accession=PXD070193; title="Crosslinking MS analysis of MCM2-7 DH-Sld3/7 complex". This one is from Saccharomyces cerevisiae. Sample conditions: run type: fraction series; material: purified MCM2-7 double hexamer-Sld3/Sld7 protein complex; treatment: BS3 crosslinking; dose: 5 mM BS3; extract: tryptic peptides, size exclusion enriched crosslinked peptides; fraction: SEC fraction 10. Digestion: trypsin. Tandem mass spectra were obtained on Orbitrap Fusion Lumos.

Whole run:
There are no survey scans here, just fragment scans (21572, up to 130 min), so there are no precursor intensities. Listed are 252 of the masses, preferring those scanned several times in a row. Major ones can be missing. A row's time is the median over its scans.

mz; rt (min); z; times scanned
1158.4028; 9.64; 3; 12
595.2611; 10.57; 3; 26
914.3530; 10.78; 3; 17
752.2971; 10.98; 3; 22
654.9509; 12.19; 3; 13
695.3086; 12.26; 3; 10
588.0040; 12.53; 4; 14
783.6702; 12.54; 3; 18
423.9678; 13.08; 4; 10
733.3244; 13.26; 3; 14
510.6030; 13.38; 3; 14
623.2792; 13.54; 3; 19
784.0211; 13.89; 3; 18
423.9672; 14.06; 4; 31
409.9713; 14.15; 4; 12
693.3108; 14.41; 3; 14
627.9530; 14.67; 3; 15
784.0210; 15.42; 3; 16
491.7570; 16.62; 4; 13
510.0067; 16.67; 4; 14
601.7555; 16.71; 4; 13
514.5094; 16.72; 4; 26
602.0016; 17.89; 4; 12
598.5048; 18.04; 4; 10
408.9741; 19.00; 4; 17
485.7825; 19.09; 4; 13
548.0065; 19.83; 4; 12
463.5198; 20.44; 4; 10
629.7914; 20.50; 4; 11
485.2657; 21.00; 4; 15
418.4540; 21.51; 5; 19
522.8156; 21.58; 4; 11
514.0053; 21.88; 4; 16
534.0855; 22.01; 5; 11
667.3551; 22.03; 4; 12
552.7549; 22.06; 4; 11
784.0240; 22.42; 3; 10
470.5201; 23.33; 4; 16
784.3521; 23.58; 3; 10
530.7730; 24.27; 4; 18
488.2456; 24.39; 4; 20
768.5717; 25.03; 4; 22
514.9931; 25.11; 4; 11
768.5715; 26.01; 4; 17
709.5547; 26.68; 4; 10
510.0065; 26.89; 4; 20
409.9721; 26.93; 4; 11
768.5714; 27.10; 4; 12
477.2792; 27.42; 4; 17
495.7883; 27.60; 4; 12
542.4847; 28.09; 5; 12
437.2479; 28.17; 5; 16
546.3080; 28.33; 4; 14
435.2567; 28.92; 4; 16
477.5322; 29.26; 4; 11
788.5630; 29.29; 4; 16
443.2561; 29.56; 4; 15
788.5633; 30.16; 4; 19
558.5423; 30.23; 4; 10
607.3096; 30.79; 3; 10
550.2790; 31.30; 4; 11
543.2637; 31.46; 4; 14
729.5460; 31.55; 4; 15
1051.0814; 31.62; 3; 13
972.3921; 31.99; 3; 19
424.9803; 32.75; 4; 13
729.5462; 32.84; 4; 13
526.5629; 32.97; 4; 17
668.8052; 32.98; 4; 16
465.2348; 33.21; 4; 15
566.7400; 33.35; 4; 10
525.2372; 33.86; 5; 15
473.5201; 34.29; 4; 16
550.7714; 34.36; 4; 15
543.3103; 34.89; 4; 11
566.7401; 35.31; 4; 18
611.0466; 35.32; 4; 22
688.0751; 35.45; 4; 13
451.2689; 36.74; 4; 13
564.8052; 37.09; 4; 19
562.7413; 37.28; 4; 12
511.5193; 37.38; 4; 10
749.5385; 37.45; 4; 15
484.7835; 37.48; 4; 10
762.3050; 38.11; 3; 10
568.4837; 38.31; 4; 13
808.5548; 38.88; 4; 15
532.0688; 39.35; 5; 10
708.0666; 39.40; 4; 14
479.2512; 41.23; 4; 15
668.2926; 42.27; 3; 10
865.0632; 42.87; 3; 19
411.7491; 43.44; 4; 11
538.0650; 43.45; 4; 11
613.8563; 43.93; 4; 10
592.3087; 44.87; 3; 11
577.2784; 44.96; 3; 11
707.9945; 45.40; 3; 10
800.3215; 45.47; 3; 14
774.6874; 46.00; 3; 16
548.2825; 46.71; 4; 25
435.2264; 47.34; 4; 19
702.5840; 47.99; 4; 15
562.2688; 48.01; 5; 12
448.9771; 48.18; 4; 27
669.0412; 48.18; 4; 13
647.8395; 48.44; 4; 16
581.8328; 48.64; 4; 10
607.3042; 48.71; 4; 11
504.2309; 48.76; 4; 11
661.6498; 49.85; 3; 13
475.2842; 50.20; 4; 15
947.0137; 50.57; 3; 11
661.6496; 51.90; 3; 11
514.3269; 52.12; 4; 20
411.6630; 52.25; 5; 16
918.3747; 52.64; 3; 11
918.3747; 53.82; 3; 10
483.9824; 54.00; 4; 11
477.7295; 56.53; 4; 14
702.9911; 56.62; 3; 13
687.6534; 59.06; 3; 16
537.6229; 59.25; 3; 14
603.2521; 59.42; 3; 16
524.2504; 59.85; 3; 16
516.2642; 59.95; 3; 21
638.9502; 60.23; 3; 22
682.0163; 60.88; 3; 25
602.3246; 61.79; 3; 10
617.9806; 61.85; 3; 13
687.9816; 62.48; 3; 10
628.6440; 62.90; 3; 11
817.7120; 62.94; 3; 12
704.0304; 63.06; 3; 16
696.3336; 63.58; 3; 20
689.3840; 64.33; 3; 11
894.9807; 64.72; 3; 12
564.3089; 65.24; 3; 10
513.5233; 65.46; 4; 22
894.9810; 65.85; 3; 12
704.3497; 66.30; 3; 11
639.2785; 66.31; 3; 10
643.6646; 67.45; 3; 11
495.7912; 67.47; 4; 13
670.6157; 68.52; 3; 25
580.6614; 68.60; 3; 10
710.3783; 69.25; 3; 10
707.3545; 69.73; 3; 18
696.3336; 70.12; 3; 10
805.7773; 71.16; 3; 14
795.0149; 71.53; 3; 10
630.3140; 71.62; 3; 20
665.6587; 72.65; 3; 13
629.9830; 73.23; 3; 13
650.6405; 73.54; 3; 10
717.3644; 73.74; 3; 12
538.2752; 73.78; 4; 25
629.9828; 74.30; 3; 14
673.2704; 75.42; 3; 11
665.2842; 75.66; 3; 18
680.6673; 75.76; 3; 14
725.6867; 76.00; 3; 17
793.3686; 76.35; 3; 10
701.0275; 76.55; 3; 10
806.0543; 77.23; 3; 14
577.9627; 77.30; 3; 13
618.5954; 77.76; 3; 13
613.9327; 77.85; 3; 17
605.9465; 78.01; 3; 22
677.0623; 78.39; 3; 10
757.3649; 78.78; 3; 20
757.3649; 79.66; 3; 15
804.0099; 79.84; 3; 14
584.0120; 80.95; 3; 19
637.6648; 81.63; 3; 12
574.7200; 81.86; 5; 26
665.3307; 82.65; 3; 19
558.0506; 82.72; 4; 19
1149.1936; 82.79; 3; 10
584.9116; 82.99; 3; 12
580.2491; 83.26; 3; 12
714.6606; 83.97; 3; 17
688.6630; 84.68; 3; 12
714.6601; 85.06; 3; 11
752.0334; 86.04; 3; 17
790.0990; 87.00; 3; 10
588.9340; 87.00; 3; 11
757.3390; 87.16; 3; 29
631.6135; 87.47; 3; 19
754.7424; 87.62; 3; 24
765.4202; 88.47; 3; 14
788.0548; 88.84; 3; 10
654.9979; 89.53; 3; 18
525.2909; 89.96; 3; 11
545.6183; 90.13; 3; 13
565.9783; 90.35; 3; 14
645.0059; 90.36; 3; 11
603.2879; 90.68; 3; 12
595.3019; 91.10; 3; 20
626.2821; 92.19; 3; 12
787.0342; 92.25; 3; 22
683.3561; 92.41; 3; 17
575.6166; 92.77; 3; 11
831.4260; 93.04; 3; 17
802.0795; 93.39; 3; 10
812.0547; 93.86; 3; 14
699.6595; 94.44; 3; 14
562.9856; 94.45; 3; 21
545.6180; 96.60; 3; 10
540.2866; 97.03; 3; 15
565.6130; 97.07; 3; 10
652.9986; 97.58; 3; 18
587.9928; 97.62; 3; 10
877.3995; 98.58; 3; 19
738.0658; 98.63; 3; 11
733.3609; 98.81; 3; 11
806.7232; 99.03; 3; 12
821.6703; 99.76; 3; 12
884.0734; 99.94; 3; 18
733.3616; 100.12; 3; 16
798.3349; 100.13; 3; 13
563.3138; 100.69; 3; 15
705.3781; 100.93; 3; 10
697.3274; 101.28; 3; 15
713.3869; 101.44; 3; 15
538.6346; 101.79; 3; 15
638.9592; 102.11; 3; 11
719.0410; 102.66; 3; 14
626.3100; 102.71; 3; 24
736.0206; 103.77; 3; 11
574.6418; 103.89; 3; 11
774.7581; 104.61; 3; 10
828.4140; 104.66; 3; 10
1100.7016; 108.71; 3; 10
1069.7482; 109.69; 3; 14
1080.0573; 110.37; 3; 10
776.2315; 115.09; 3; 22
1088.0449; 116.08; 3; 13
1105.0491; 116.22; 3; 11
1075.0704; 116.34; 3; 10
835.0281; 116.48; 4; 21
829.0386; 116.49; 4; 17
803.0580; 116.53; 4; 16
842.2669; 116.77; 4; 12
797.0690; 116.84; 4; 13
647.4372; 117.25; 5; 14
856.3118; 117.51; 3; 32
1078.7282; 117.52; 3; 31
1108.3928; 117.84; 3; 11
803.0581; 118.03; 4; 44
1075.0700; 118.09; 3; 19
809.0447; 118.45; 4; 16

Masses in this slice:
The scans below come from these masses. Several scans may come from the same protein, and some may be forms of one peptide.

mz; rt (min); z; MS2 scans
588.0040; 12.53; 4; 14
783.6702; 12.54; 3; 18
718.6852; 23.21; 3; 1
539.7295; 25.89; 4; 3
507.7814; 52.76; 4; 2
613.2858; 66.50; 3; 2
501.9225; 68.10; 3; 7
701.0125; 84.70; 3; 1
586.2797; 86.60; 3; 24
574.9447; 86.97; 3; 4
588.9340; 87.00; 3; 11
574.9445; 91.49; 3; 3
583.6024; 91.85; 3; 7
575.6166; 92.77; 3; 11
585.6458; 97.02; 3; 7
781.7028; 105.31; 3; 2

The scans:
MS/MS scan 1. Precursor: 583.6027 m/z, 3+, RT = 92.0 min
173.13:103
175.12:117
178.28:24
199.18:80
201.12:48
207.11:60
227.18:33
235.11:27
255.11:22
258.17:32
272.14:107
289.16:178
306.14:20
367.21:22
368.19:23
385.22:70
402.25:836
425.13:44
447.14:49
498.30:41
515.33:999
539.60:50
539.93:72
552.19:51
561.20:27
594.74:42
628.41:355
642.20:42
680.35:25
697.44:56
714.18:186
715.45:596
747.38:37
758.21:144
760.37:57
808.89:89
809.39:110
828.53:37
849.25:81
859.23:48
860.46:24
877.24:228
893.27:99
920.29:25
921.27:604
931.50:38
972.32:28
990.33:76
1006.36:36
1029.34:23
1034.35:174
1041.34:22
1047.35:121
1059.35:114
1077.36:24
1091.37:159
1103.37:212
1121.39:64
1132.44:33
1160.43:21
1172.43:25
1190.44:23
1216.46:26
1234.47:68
Possible sequences:
1) MPC[Carbamidomethyl]TEDYLSLILNR with an aluminium ion in place of three protons (+23.958 Da) (unlocalised) (0.90)
Source protein: Albumin (ALB, P02769, Bos taurus), a common contaminant
Peaks accounted for: 175.12 [y1] | 289.16 [y2] | 402.25 [y3] | 515.33 [y4] | 258.17 [y4++] | 628.41 [y5] | 715.45 [y6] | 828.53 [y7] | 758.21 [b6] | 921.27 [b7] | 1034.35 [b8] | 1121.39 [b9] | 1234.47 [b10] | 272.14 [y2-NH3] | 385.22 [y3-NH3] | 498.30 [y4-NH3] | 697.44 [y6-H2O] | 1103.37 [b9-H2O] | 1216.46 [b10-H2O] | 893.27 [a7] | 1006.36 [a8] | 173.13 [internal LS-CO] | 199.18 [internal LI-CO] | 201.12 [internal LS] | 227.18 [internal LI]

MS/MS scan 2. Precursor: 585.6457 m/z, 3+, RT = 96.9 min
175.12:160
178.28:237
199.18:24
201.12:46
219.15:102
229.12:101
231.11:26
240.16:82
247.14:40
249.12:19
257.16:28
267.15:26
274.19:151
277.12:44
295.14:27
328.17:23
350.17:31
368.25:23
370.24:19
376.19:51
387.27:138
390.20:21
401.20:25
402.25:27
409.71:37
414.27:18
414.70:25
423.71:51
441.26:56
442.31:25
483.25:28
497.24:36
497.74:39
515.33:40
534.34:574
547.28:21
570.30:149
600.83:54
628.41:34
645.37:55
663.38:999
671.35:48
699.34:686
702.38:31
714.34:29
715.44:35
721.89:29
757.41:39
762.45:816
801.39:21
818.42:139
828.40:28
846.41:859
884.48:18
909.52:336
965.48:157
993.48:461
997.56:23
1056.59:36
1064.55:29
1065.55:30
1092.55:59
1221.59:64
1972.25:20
Possible sequences:
1) NRGLEEFFVEFLVR (0.99)
Source protein: Origin recognition complex subunit 3 (ORC3, P54790)
Peaks accounted for: 175.12 [y1] | 274.19 [y2] | 387.27 [y3] | 534.34 [y4] | 663.38 [y5] | 762.45 [y6] | 909.52 [y7] | 1056.59 [y8] | 328.17 [b3] | 441.26 [b4] | 570.30 [b5] | 699.34 [b6] | 350.17 [b6++] | 846.41 [b7] | 423.71 [b7++] | 993.48 [b8] | 497.24 [b8++] | 1092.55 [b9] | 1221.59 [b10] | 257.16 [y2-NH3] | 370.24 [y3-NH3] | 645.37 [y5-H2O] | 828.40 [b7-H2O] | 414.70 [b7-H2O++] | 671.35 [a6] | 818.42 [a7] | 965.48 [a8] | 1064.55 [a9] | 201.12 [internal VE-CO] | 219.15 [internal FV-CO] | 229.12 [internal VE] | 247.14 [internal FV] | 249.12 [internal EF-CO] | 267.15 [internal FF-CO] | 277.12 [internal EF] | 295.14 [internal FF] | 376.19 [internal FVE] | 390.20 [internal EFL] | 497.74 [b8++ isotope] | 1065.55 [a9 isotope]

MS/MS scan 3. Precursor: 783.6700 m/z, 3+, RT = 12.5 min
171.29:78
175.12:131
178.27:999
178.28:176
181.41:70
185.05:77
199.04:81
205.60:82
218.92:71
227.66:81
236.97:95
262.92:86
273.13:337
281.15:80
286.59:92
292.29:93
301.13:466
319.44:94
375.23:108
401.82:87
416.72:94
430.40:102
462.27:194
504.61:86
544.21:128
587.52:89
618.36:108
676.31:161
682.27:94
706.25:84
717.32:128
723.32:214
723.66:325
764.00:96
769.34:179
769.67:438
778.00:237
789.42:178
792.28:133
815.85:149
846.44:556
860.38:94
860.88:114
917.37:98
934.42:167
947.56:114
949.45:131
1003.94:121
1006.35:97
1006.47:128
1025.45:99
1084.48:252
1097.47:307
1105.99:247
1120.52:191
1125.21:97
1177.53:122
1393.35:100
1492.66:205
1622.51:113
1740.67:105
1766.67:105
Possible sequences:
1) HYSSS[Phospho]RSGGGGGGGGC[Carbamidomethyl]GGGGGVSSLR picked at isotope +2 (0.30)
2) HYS[Phospho]SSRSGGGGGGGGC[Carbamidomethyl]GGGGGVSSLR picked at isotope +2 (0.20)
3) HYSS[Phospho]SRSGGGGGGGGC[Carbamidomethyl]GGGGGVSSLR picked at isotope +2 (0.20)
4) HYSSSRS[Phospho]GGGGGGGGC[Carbamidomethyl]GGGGGVSSLR picked at isotope +2 (0.15)
The doubt is over which residue is modified.
Peaks accounted for under the best match: 175.12 [y1] | 375.23 [y3] | 462.27 [y4] | 618.36 [y6] | 789.42 [y9] | 846.44 [y10] | 1006.47 [y11] | 1120.52 [y13] | 1177.53 [y14] | 301.13 [b2] | 544.21 [b5-H3PO4] | 273.13 [a2]

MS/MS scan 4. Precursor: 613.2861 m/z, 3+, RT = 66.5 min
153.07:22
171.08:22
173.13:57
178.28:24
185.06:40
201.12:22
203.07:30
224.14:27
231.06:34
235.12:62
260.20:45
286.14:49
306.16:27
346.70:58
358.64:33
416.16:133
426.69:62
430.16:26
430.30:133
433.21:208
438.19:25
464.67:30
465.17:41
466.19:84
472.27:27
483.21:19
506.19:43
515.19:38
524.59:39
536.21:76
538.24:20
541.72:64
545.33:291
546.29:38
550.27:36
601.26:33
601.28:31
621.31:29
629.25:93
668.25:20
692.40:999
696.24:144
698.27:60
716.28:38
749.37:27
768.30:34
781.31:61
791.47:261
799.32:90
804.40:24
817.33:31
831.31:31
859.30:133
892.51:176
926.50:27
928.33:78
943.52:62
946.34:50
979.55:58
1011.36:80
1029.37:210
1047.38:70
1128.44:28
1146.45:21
Possible sequences:
1) DDPHAC[Carbamidomethyl]YSTVFDK[Acetyl]LK (0.90)
Source protein: Albumin (ALB, P02769, Bos taurus), a common contaminant
Peaks accounted for: 260.20 [y2] | 430.30 [y3] | 545.33 [y4] | 692.40 [y5] | 346.70 [y5++] | 791.47 [y6] | 892.51 [y7] | 979.55 [y8] | 804.40 [y13++] | 231.06 [b2] | 465.17 [b4] | 536.21 [b5] | 696.24 [b6] | 859.30 [b7] | 430.16 [b7++] | 946.34 [b8] | 1047.38 [b9] | 1146.45 [b10] | 928.33 [b8-H2O] | 464.67 [b8-H2O++] | 1029.37 [b9-H2O] | 515.19 [b9-H2O++] | 1128.44 [b10-H2O] | 203.07 [a2] | 668.25 [a6] | 831.31 [a7] | 173.13 [internal TV-CO] | 201.12 [internal TV] | 235.12 [internal PH] | 286.14 [internal DK[Acetyl]] | 306.16 [internal PHA] | 433.21 [internal FDK[Acetyl]] | 466.19 [internal PHAC[Carbamidomethyl]] | 546.29 [internal FDK[Acetyl]L] | 629.25 [internal PHAC[Carbamidomethyl]Y] | 716.28 [internal PHAC[Carbamidomethyl]YS]

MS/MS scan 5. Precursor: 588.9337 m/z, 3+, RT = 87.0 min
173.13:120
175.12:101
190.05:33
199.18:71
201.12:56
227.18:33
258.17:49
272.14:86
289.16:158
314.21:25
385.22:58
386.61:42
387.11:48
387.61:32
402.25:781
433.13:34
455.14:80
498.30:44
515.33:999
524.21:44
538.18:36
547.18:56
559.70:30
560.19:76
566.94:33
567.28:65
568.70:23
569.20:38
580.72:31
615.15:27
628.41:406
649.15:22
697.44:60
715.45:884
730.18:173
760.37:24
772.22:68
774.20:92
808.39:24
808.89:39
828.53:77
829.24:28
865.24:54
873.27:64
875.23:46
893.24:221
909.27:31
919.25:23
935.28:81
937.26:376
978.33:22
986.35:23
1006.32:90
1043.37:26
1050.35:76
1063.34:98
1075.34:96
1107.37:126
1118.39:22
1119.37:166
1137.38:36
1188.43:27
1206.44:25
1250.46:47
Relative to scan 1, this peptide measures about 15.99 Da heavier. The peaks in common include scan 1's y1, y2, y3, y4, y4++, y5, y6 and y7. Shifted by that mass: that scan's b6 to 774.20, b7 to 937.26, b8 to 1050.35, b9 to 1137.38, b10 to 1250.46.
Possible sequences:
1) M[Oxidation]PC[Carbamidomethyl]TEDYLSLILNR + an aluminium ion in place of three protons (+23.958 Da) (site open) (0.85)
Source protein: Albumin (ALB, P02769, Bos taurus), a common contaminant
Peaks accounted for: 175.12 [y1] | 289.16 [y2] | 402.25 [y3] | 515.33 [y4] | 258.17 [y4++] | 628.41 [y5] | 715.45 [y6] | 828.53 [y7] | 774.20 [b6] | 937.26 [b7] | 1050.35 [b8] | 1137.38 [b9] | 1250.46 [b10] | 272.14 [y2-NH3] | 385.22 [y3-NH3] | 498.30 [y4-NH3] | 697.44 [y6-H2O] | 387.11 [b3-H2O] | 873.27 [b7-CH4SO] | 919.25 [b7-H2O] | 986.35 [b8-CH4SO] | 1119.37 [b9-H2O] | 909.27 [a7] | 173.13 [internal LS-CO] | 199.18 [internal LI-CO] | 201.12 [internal LS] | 227.18 [internal LI] | 314.21 [internal LSL]

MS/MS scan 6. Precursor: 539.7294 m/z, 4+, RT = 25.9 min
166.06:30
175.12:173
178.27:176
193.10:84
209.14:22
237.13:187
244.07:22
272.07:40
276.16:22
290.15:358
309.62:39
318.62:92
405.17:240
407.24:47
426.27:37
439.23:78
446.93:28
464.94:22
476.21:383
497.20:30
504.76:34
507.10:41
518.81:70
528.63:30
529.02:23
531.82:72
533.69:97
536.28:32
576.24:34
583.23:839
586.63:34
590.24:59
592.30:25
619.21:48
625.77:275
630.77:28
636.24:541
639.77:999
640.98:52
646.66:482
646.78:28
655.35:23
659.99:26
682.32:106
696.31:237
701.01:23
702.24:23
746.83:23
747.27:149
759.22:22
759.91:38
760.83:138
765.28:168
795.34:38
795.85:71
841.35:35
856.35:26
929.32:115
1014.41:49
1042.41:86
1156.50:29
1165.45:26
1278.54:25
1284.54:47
Possible sequences:
1) VHK[Acetyl]EC[Carbamidomethyl]C[Carbamidomethyl]HGDLLEC[Carbamidomethyl]ADDR (0.90)
Source protein: Albumin (ALB, P02769, Bos taurus), a common contaminant
Peaks accounted for: 175.12 [y1] | 290.15 [y2] | 405.17 [y3] | 476.21 [y4] | 636.24 [y5] | 318.62 [y5++] | 765.28 [y6] | 237.13 [b2] | 407.24 [b3] | 536.28 [b4] | 696.31 [b5] | 856.35 [b6] | 497.20 [b7++] | 1165.45 [b9] | 583.23 [b9++] | 1278.54 [b10] | 639.77 [b10++] | 760.83 [b12++] | 619.21 [y5-NH3] | 309.62 [y5-H2O++] | 747.27 [y6-H2O] | 630.77 [b10-H2O++] | 209.14 [a2]

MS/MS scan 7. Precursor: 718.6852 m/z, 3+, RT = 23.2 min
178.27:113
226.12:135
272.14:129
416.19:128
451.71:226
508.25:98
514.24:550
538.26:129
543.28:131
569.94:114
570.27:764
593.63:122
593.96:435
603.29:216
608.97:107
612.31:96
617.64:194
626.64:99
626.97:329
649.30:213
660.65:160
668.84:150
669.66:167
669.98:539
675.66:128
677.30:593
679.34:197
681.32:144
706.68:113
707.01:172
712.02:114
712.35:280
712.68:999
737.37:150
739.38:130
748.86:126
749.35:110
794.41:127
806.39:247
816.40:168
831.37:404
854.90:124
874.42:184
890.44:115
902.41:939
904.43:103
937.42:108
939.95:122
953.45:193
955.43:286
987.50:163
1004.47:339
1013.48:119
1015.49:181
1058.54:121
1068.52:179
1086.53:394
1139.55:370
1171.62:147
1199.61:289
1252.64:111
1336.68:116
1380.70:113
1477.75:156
Possible sequences: none found

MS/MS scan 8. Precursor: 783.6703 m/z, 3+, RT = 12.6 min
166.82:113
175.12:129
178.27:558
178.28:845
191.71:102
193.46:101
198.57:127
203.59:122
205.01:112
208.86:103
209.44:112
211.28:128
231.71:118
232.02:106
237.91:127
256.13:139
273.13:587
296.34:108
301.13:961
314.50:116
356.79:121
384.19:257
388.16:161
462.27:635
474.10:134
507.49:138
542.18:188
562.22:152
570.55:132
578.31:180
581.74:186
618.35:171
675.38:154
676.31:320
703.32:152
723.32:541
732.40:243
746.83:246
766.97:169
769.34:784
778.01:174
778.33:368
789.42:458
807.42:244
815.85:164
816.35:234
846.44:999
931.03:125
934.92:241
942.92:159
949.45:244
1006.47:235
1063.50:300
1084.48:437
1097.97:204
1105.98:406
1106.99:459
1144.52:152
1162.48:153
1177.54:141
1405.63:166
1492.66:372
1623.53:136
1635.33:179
Possible sequences:
1) HYSSSRS[Phospho]GGGGGGGGC[Carbamidomethyl]GGGGGVSSLR picked at isotope +2 (0.35)
2) HYSS[Phospho]SRSGGGGGGGGC[Carbamidomethyl]GGGGGVSSLR picked at isotope +2 (0.30)
3) HYSSS[Phospho]RSGGGGGGGGC[Carbamidomethyl]GGGGGVSSLR picked at isotope +2 (0.20)
The doubt is over which residue is modified.
Peaks accounted for under the best match: 175.12 [y1] | 462.27 [y4] | 618.35 [y6] | 675.38 [y7] | 732.40 [y8] | 789.42 [y9] | 846.44 [y10] | 1006.47 [y11] | 1063.50 [y12] | 1177.54 [y14] | 1405.63 [y18] | 703.32 [y18++] | 301.13 [b2] | 388.16 [b3] | 562.22 [b5] | 273.13 [a2]

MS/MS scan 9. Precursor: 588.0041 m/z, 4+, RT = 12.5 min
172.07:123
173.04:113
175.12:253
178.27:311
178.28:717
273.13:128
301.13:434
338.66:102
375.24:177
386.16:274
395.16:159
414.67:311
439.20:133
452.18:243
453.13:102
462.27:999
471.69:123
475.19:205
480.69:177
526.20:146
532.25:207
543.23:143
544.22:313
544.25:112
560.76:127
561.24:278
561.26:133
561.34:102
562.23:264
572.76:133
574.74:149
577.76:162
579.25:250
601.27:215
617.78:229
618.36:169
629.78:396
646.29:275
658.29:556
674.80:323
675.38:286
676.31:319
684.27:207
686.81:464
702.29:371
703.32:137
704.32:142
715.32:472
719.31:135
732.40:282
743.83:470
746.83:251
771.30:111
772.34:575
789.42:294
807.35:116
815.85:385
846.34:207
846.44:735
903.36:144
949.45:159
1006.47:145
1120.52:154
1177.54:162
Possible sequences:
1) HYSSSRS[Phospho]GGGGGGGGC[Carbamidomethyl]GGGGGVSSLR picked at isotope +2 (0.55)
2) HYSSS[Phospho]RSGGGGGGGGC[Carbamidomethyl]GGGGGVSSLR picked at isotope +2 (0.20)
3) HYS[Phospho]SSRSGGGGGGGGC[Carbamidomethyl]GGGGGVSSLR picked at isotope +2 (0.05)
4) HYSS[Phospho]SRSGGGGGGGGC[Carbamidomethyl]GGGGGVSSLR picked at isotope +2 (0.05)
The doubt is over which residue is modified.
Peaks accounted for under the best match: 175.12 [y1] | 375.24 [y3] | 462.27 [y4] | 561.34 [y5] | 618.36 [y6] | 675.38 [y7] | 732.40 [y8] | 789.42 [y9] | 846.44 [y10] | 1006.47 [y11] | 532.25 [y12++] | 1120.52 [y13] | 560.76 [y13++] | 1177.54 [y14] | 617.78 [y15++] | 646.29 [y16++] | 674.80 [y17++] | 703.32 [y18++] | 301.13 [b2] | 475.19 [b4] | 562.23 [b5] | 544.22 [b5-H2O] | 702.29 [b16-H3PO4++] | 273.13 [a2] | 172.07 [internal GGG] | 561.26 [y13++ isotope]

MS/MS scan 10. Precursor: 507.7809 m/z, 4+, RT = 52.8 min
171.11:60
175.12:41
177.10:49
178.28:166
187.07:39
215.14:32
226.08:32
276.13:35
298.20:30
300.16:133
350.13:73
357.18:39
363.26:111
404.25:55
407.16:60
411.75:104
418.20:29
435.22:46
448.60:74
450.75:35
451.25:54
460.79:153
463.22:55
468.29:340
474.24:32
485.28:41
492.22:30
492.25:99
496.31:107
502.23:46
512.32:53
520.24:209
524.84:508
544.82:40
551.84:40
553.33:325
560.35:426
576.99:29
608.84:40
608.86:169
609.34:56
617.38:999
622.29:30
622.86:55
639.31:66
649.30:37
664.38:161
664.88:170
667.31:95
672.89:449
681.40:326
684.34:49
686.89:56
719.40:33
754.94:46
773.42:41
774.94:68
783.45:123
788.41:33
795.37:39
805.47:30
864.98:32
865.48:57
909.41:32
Possible sequences:
1) LGEYGFQNALIVRYTRK (0.99)
Source protein: Albumin (ALB, P02769, Bos taurus), a common contaminant
Peaks accounted for: 411.75 [y6++] | 468.29 [y7++] | 524.84 [y8++] | 560.35 [y9++] | 617.38 [y10++] | 681.40 [y11++] | 754.94 [y12++] | 783.45 [y13++] | 864.98 [y14++] | 576.99 [y14+++] | 171.11 [b2] | 300.16 [b3] | 463.22 [b4] | 520.24 [b5] | 667.31 [b6] | 795.37 [b7] | 909.41 [b8] | 805.47 [y6-NH3] | 551.84 [y9-NH3++] | 608.86 [y10-NH3++] | 672.89 [y11-NH3++] | 774.94 [y13-NH3++] | 502.23 [b5-H2O] | 649.30 [b6-H2O] | 435.22 [a4] | 492.25 [a5] | 639.31 [a6] | 187.07 [internal GE] | 276.13 [internal FQ] | 350.13 [internal GEY] | 407.16 [internal GEYG] | 865.48 [y14++ isotope]

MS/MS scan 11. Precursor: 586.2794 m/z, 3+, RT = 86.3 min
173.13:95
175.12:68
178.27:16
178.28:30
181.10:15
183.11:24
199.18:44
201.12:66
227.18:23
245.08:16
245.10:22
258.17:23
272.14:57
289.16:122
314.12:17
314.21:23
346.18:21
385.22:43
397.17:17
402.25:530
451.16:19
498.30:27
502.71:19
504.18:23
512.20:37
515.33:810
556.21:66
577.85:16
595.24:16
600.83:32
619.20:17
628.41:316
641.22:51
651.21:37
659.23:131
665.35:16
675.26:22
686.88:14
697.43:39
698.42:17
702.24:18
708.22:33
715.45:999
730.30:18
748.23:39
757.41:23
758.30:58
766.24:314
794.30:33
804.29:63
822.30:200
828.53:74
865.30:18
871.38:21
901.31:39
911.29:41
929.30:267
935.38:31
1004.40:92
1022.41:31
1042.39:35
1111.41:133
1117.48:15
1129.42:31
Relative to scan 1, the neutral mass is about 8.03 Da heavier. Recurring here: scan 1's y1, y2, y3, y4, y4++, y5, y6 and y7. Shifted by that mass: scan 1's b6 to 766.24, b7 to 929.30, b8 to 1042.39, b9 to 1129.42.
Possible sequences:
1) M[Dioxidation]PC[Carbamidomethyl]TEDYLSLILNR (0.85)
Source protein: Albumin (ALB, P02769, Bos taurus), a common contaminant
Peaks accounted for: 175.12 [y1] | 289.16 [y2] | 402.25 [y3] | 515.33 [y4] | 258.17 [y4++] | 628.41 [y5] | 715.45 [y6] | 828.53 [y7] | 651.21 [b5] | 766.24 [b6] | 929.30 [b7] | 1042.39 [b8] | 1129.42 [b9] | 272.14 [y2-NH3] | 385.22 [y3-NH3] | 498.30 [y4-NH3] | 697.43 [y6-H2O] | 698.42 [y6-NH3] | 748.23 [b6-H2O] | 911.29 [b7-H2O] | 1111.41 [b9-H2O] | 901.31 [a7] | 173.13 [internal LS-CO] | 183.11 [internal LS-H2O] | 199.18 [internal LI-CO] | 201.12 [internal LS] | 227.18 [internal LI] | 245.08 [internal ED] | 314.21 [internal LSL]

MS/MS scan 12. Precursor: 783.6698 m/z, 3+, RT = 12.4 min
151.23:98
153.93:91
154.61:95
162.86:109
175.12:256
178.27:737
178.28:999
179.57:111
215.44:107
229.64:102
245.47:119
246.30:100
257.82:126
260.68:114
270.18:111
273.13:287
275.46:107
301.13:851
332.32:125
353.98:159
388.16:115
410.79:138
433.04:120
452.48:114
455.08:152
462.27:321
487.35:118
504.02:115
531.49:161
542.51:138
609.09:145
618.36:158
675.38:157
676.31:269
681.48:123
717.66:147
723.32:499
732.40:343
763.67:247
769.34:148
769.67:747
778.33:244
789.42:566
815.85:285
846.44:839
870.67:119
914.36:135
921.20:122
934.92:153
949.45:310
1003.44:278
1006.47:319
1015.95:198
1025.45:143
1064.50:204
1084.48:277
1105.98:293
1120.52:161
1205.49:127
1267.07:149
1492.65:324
Possible sequences:
1) HYSS[Phospho]SRSGGGGGGGGC[Carbamidomethyl]GGGGGVSSLR picked at isotope +2 (0.40)
2) HYSSS[Phospho]RSGGGGGGGGC[Carbamidomethyl]GGGGGVSSLR picked at isotope +2 (0.25)
3) HYSSSRS[Phospho]GGGGGGGGC[Carbamidomethyl]GGGGGVSSLR picked at isotope +2 (0.20)
The doubt is over which residue is modified.
Peaks accounted for under the best match: 175.12 [y1] | 462.27 [y4] | 618.36 [y6] | 675.38 [y7] | 732.40 [y8] | 789.42 [y9] | 846.44 [y10] | 1006.47 [y11] | 1120.52 [y13] | 301.13 [b2] | 388.16 [b3] | 273.13 [a2]

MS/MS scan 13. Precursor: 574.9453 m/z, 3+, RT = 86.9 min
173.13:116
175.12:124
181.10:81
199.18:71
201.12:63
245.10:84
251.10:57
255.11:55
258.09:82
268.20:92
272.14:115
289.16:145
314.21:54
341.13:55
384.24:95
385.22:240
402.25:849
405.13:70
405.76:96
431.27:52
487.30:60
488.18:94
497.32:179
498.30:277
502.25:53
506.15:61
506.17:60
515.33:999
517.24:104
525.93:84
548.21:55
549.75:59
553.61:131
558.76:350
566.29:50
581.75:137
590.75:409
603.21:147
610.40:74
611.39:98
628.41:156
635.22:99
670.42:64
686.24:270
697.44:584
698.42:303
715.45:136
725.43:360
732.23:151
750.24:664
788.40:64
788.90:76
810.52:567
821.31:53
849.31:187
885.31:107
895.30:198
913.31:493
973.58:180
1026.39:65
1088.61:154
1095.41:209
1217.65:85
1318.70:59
Relative to scan 5, this peptide measures about 41.97 Da lighter. The peaks in common include scan 5's y1, y2, y3, y4 and y5. Shifted by that mass: that scan's b9 to 1095.41.
Possible sequences:
1) M[Oxidation]PC[Carbamidomethyl]TEDYLS[Dehydrated]LILNR (0.90)
Source protein: Albumin (ALB, P02769, Bos taurus), a common contaminant
Peaks accounted for: 175.12 [y1] | 289.16 [y2] | 402.25 [y3] | 515.33 [y4] | 628.41 [y5] | 697.44 [y6] | 810.52 [y7] | 405.76 [y7++] | 973.58 [y8] | 487.30 [y8++] | 1088.61 [y9] | 1217.65 [y10] | 1318.70 [y11] | 788.40 [y13++] | 525.93 [y13+++] | 245.10 [b2] | 405.13 [b3] | 506.17 [b4] | 635.22 [b5] | 750.24 [b6] | 913.31 [b7] | 1026.39 [b8] | 1095.41 [b9] | 272.14 [y2-NH3] | 384.24 [y3-H2O] | 385.22 [y3-NH3] | 497.32 [y4-H2O] | 498.30 [y4-NH3] | 611.39 [y5-NH3] | 181.10 [b2-CH4SO] | 341.13 [b3-CH4SO] | 686.24 [b6-CH4SO] | 732.23 [b6-H2O] | 849.31 [b7-CH4SO] | 895.30 [b7-H2O] | 885.31 [a7] | 553.61 [precursor-CH4SO+++] | 258.09 [internal PC[Carbamidomethyl]] | 488.18 [internal PC[Carbamidomethyl]TE] | 506.15 [internal C[Carbamidomethyl]TED] | 603.21 [internal PC[Carbamidomethyl]TED] | 788.90 [y13++ isotope]

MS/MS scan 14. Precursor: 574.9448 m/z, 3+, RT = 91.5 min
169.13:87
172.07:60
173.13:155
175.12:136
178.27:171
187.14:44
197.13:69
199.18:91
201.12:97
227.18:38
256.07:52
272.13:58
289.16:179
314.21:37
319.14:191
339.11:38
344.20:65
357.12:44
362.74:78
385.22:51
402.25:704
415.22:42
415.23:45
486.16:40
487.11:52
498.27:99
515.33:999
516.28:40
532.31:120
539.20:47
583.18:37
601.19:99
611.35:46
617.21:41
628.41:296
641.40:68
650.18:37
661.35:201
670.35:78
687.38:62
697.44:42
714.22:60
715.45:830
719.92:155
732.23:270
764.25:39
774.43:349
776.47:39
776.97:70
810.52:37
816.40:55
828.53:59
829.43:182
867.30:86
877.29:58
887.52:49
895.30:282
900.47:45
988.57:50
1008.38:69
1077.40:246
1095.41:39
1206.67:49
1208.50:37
Possible sequences:
1) M[Oxidation]PC[Carbamidomethyl]T[Dehydrated]EDYLSLILNR (0.50)
2) M[Oxidation]PC[Carbamidomethyl]TED[Dehydrated]YLSLILNR (0.20)
3) M[Oxidation]PC[Carbamidomethyl]TE[Dehydrated]DYLSLILNR (0.15)
The doubt is over which residue is modified.
Source protein: Albumin (ALB, P02769, Bos taurus), a common contaminant
Peaks accounted for under the best match: 175.12 [y1] | 289.16 [y2] | 402.25 [y3] | 515.33 [y4] | 628.41 [y5] | 715.45 [y6] | 828.53 [y7] | 617.21 [b5] | 732.23 [b6] | 895.30 [b7] | 1008.38 [b8] | 1095.41 [b9] | 1208.50 [b10] | 272.13 [y2-NH3] | 385.22 [y3-NH3] | 697.44 [y6-H2O] | 810.52 [y7-H2O] | 714.22 [b6-H2O] | 877.29 [b7-H2O] | 1077.40 [b9-H2O] | 867.30 [a7] | 173.13 [internal LS-CO] | 199.18 [internal LI-CO] | 201.12 [internal LS] | 227.18 [internal LI] | 314.21 [internal LSL]

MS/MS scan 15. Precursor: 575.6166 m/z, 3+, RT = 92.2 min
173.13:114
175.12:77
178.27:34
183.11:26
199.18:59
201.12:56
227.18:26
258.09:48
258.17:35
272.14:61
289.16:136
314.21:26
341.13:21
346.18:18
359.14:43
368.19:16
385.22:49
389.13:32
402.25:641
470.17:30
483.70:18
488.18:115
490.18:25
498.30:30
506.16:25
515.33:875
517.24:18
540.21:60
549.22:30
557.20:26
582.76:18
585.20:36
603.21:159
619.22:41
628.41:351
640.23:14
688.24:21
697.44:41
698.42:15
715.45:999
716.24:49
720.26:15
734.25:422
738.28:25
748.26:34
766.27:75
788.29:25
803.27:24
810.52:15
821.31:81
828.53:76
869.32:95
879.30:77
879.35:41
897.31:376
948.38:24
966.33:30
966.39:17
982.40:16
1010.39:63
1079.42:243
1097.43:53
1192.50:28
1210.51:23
Relative to scan 1, the neutral mass is about 23.96 Da lighter. Shared peaks include that scan's y1, y2, y3, y4, y4++, y5, y6 and y7. Shifted by that mass: that scan's b6 to 734.25, b7 to 897.31, b8 to 1010.39, b9 to 1097.43, b10 to 1210.51.
Possible sequences:
1) MPC[Carbamidomethyl]TEDYLSLILNR (0.98)
Source protein: Albumin (ALB, P02769, Bos taurus), a common contaminant
Peaks accounted for: 175.12 [y1] | 289.16 [y2] | 402.25 [y3] | 515.33 [y4] | 258.17 [y4++] | 628.41 [y5] | 715.45 [y6] | 828.53 [y7] | 389.13 [b3] | 490.18 [b4] | 619.22 [b5] | 734.25 [b6] | 897.31 [b7] | 1010.39 [b8] | 1097.43 [b9] | 1210.51 [b10] | 272.14 [y2-NH3] | 385.22 [y3-NH3] | 498.30 [y4-NH3] | 697.44 [y6-H2O] | 698.42 [y6-NH3] | 810.52 [y7-H2O] | 716.24 [b6-H2O] | 879.30 [b7-H2O] | 1079.42 [b9-H2O] | 1192.50 [b10-H2O] | 869.32 [a7] | 982.40 [a8] | 173.13 [internal LS-CO] | 183.11 [internal LS-H2O] | 199.18 [internal LI-CO] | 201.12 [internal LS] | 227.18 [internal LI] | 258.09 [internal PC[Carbamidomethyl]] | 314.21 [internal LSL] | 341.13 [internal PC[Carbamidomethyl]T-H2O] | 359.14 [internal PC[Carbamidomethyl]T] | 488.18 [internal PC[Carbamidomethyl]TE] | 506.16 [internal C[Carbamidomethyl]TED] | 603.21 [internal PC[Carbamidomethyl]TED] | 766.27 [internal PC[Carbamidomethyl]TEDY]

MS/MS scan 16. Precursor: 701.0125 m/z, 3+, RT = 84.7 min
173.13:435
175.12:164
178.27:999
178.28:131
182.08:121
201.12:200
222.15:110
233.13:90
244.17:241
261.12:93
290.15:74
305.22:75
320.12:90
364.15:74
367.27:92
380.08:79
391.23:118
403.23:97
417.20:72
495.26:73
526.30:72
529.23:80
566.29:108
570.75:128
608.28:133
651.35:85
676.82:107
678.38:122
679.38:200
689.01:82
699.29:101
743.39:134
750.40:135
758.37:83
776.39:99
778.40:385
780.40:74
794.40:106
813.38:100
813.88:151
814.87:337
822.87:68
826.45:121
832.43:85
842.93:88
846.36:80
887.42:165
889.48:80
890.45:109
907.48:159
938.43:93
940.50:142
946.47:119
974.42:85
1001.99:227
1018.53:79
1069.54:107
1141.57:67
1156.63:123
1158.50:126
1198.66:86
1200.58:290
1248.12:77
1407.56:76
Possible sequences: unknown

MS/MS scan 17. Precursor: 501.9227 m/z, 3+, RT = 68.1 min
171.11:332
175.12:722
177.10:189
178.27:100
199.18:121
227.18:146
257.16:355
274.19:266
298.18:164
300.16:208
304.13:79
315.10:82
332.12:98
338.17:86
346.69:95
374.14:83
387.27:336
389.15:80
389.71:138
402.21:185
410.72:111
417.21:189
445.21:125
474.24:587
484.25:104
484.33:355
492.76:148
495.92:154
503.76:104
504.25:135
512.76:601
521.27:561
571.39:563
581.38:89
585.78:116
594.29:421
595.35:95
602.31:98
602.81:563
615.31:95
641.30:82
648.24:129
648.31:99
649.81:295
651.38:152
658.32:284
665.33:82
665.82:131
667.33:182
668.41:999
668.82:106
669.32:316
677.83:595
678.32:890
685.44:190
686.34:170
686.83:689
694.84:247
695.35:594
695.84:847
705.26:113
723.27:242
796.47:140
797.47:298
Possible sequences: no peptide assigned

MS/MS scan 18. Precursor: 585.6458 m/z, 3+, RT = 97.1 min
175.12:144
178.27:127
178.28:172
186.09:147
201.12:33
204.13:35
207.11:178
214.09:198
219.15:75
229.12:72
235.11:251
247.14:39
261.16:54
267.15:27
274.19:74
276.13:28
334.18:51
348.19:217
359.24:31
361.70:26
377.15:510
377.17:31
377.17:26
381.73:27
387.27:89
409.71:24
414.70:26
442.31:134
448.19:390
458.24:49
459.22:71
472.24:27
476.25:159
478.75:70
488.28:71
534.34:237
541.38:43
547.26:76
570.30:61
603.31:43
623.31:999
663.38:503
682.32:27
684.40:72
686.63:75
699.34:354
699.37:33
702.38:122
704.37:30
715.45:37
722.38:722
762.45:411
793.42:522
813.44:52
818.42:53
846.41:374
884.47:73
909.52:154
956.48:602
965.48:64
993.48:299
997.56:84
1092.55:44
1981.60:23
The same precursor as scan 2 and at about the same time. Recurring here: that scan's b9, y1, y2, y3, y4, y5, y6 and y7.
Possible sequences:
1) NRGLEEFFVEFLVR (0.99)
Source protein: Origin recognition complex subunit 3 (ORC3, P54790)
Peaks accounted for: 175.12 [y1] | 274.19 [y2] | 387.27 [y3] | 534.34 [y4] | 663.38 [y5] | 762.45 [y6] | 381.73 [y6++] | 909.52 [y7] | 570.30 [b5] | 699.34 [b6] | 846.41 [b7] | 993.48 [b8] | 1092.55 [b9] | 682.32 [b6-NH3] | 414.70 [b7-H2O++] | 818.42 [a7] | 965.48 [a8]

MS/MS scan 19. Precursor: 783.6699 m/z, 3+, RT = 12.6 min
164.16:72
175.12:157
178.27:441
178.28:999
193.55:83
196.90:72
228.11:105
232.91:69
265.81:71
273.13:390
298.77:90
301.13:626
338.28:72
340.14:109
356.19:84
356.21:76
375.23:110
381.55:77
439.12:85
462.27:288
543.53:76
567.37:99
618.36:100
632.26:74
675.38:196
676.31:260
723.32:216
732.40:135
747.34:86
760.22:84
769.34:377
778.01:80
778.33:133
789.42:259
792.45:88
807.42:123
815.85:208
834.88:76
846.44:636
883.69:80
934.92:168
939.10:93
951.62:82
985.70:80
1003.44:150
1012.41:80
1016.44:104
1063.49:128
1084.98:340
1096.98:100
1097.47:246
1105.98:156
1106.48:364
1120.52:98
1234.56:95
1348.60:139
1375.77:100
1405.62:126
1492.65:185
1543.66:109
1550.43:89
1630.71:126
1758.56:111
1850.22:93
Possible sequences:
1) HYS[Phospho]SSRSGGGGGGGGC[Carbamidomethyl]GGGGGVSSLR picked at isotope +2 (0.30)
2) HYSS[Phospho]SRSGGGGGGGGC[Carbamidomethyl]GGGGGVSSLR picked at isotope +2 (0.25)
3) HYSSS[Phospho]RSGGGGGGGGC[Carbamidomethyl]GGGGGVSSLR picked at isotope +2 (0.20)
4) HYSSSRS[Phospho]GGGGGGGGC[Carbamidomethyl]GGGGGVSSLR picked at isotope +2 (0.10)
The doubt is over which residue is modified.
Peaks accounted for under the best match: 175.12 [y1] | 375.23 [y3] | 462.27 [y4] | 618.36 [y6] | 675.38 [y7] | 732.40 [y8] | 789.42 [y9] | 846.44 [y10] | 1063.49 [y12] | 1120.52 [y13] | 1234.56 [y15] | 1348.60 [y17] | 1405.62 [y18] | 301.13 [b2] | 273.13 [a2]

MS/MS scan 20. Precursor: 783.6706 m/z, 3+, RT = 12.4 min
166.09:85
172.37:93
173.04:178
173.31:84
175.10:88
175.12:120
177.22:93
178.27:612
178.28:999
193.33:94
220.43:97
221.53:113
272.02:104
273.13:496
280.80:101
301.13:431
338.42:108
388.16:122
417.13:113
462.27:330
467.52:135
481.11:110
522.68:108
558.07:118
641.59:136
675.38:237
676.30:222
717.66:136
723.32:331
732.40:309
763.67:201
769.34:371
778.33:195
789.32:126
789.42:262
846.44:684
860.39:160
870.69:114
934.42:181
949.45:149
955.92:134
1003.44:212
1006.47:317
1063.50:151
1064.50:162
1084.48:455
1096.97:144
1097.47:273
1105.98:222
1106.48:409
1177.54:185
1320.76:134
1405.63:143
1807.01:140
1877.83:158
Possible sequences:
1) HYSS[Phospho]SRSGGGGGGGGC[Carbamidomethyl]GGGGGVSSLR picked at isotope +2 (0.40)
2) HYSSS[Phospho]RSGGGGGGGGC[Carbamidomethyl]GGGGGVSSLR picked at isotope +2 (0.25)
3) HYSSSRS[Phospho]GGGGGGGGC[Carbamidomethyl]GGGGGVSSLR picked at isotope +2 (0.20)
The doubt is over which residue is modified.
Peaks accounted for under the best match: 175.12 [y1] | 462.27 [y4] | 675.38 [y7] | 732.40 [y8] | 789.42 [y9] | 846.44 [y10] | 1006.47 [y11] | 1063.50 [y12] | 1177.54 [y14] | 1405.63 [y18] | 301.13 [b2] | 388.16 [b3] | 273.13 [a2] | 1064.50 [y12 isotope]

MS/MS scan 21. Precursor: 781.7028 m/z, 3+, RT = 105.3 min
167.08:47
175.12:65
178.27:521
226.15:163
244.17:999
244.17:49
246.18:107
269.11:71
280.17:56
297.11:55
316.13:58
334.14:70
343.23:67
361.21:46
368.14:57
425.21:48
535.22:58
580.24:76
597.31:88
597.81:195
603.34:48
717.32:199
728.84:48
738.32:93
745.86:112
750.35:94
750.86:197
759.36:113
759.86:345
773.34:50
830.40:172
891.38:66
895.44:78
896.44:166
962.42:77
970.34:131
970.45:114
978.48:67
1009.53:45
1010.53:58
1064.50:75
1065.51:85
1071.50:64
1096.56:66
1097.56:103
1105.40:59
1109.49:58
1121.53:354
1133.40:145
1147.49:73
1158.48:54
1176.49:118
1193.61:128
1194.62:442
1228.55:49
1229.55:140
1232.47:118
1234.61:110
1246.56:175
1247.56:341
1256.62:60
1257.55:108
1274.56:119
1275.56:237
Possible sequences:
1) NYQEAK[Acetyl]DAFLGSFLYEYSR (0.85)
Source protein: Albumin (ALB, P02769, Bos taurus), a common contaminant
Peaks accounted for: 175.12 [y1] | 425.21 [y3] | 717.32 [y5] | 830.40 [y6] | 1064.50 [y8] | 1121.53 [y9] | 1234.61 [y10] | 535.22 [b4] | 891.38 [b7] | 962.42 [b8] | 1109.49 [b9] | 1065.51 [y8 isotope]

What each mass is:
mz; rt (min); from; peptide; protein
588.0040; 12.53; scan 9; HYSSSRS[Phospho]GGGGGGGGC[Carbamidomethyl]GGGGGVSSLR picked at isotope +2 (site uncertain); -
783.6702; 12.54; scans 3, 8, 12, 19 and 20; HYSS[Phospho]SRSGGGGGGGGC[Carbamidomethyl]GGGGGVSSLR picked at isotope +2 (site uncertain); -
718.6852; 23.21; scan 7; unassigned; -
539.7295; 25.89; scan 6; VHK[Acetyl]EC[Carbamidomethyl]C[Carbamidomethyl]HGDLLEC[Carbamidomethyl]ADDR; ALB of Bos taurus, a contaminant
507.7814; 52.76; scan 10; LGEYGFQNALIVRYTRK; ALB of Bos taurus, a contaminant
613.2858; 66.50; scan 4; DDPHAC[Carbamidomethyl]YSTVFDK[Acetyl]LK; ALB of Bos taurus, a contaminant
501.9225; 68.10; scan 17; unassigned; -
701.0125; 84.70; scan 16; unassigned; -
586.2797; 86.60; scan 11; M[Dioxidation]PC[Carbamidomethyl]TEDYLSLILNR; ALB of Bos taurus, a contaminant
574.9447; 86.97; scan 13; M[Oxidation]PC[Carbamidomethyl]TEDYLS[Dehydrated]LILNR; ALB of Bos taurus, a contaminant
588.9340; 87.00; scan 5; M[Oxidation]PC[Carbamidomethyl]TEDYLSLILNR, carrying an aluminium ion in place of three protons (+23.958 Da) at an undetermined site; ALB of Bos taurus, a contaminant
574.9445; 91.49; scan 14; M[Oxidation]PC[Carbamidomethyl]T[Dehydrated]EDYLSLILNR (site uncertain); ALB of Bos taurus, a contaminant
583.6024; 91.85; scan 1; MPC[Carbamidomethyl]TEDYLSLILNR, carrying an aluminium ion in place of three protons (+23.958 Da) at an undetermined site; ALB of Bos taurus, a contaminant
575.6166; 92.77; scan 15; MPC[Carbamidomethyl]TEDYLSLILNR; ALB of Bos taurus, a contaminant
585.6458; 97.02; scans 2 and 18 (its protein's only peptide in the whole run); NRGLEEFFVEFLVR; ORC3 (rests on one peptide)
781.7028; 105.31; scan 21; NYQEAK[Acetyl]DAFLGSFLYEYSR; ALB of Bos taurus, a contaminant

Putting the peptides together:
- Scans 1, 4, 5, 6, 10, 11, 13, 14, 15 and 21: 5 peptides of Albumin (ALB, P02769, Bos taurus), a common contaminant. These scans cover residues 264-280, 341-359, 387-401, 421-437 and 469-482 of its 607 residues.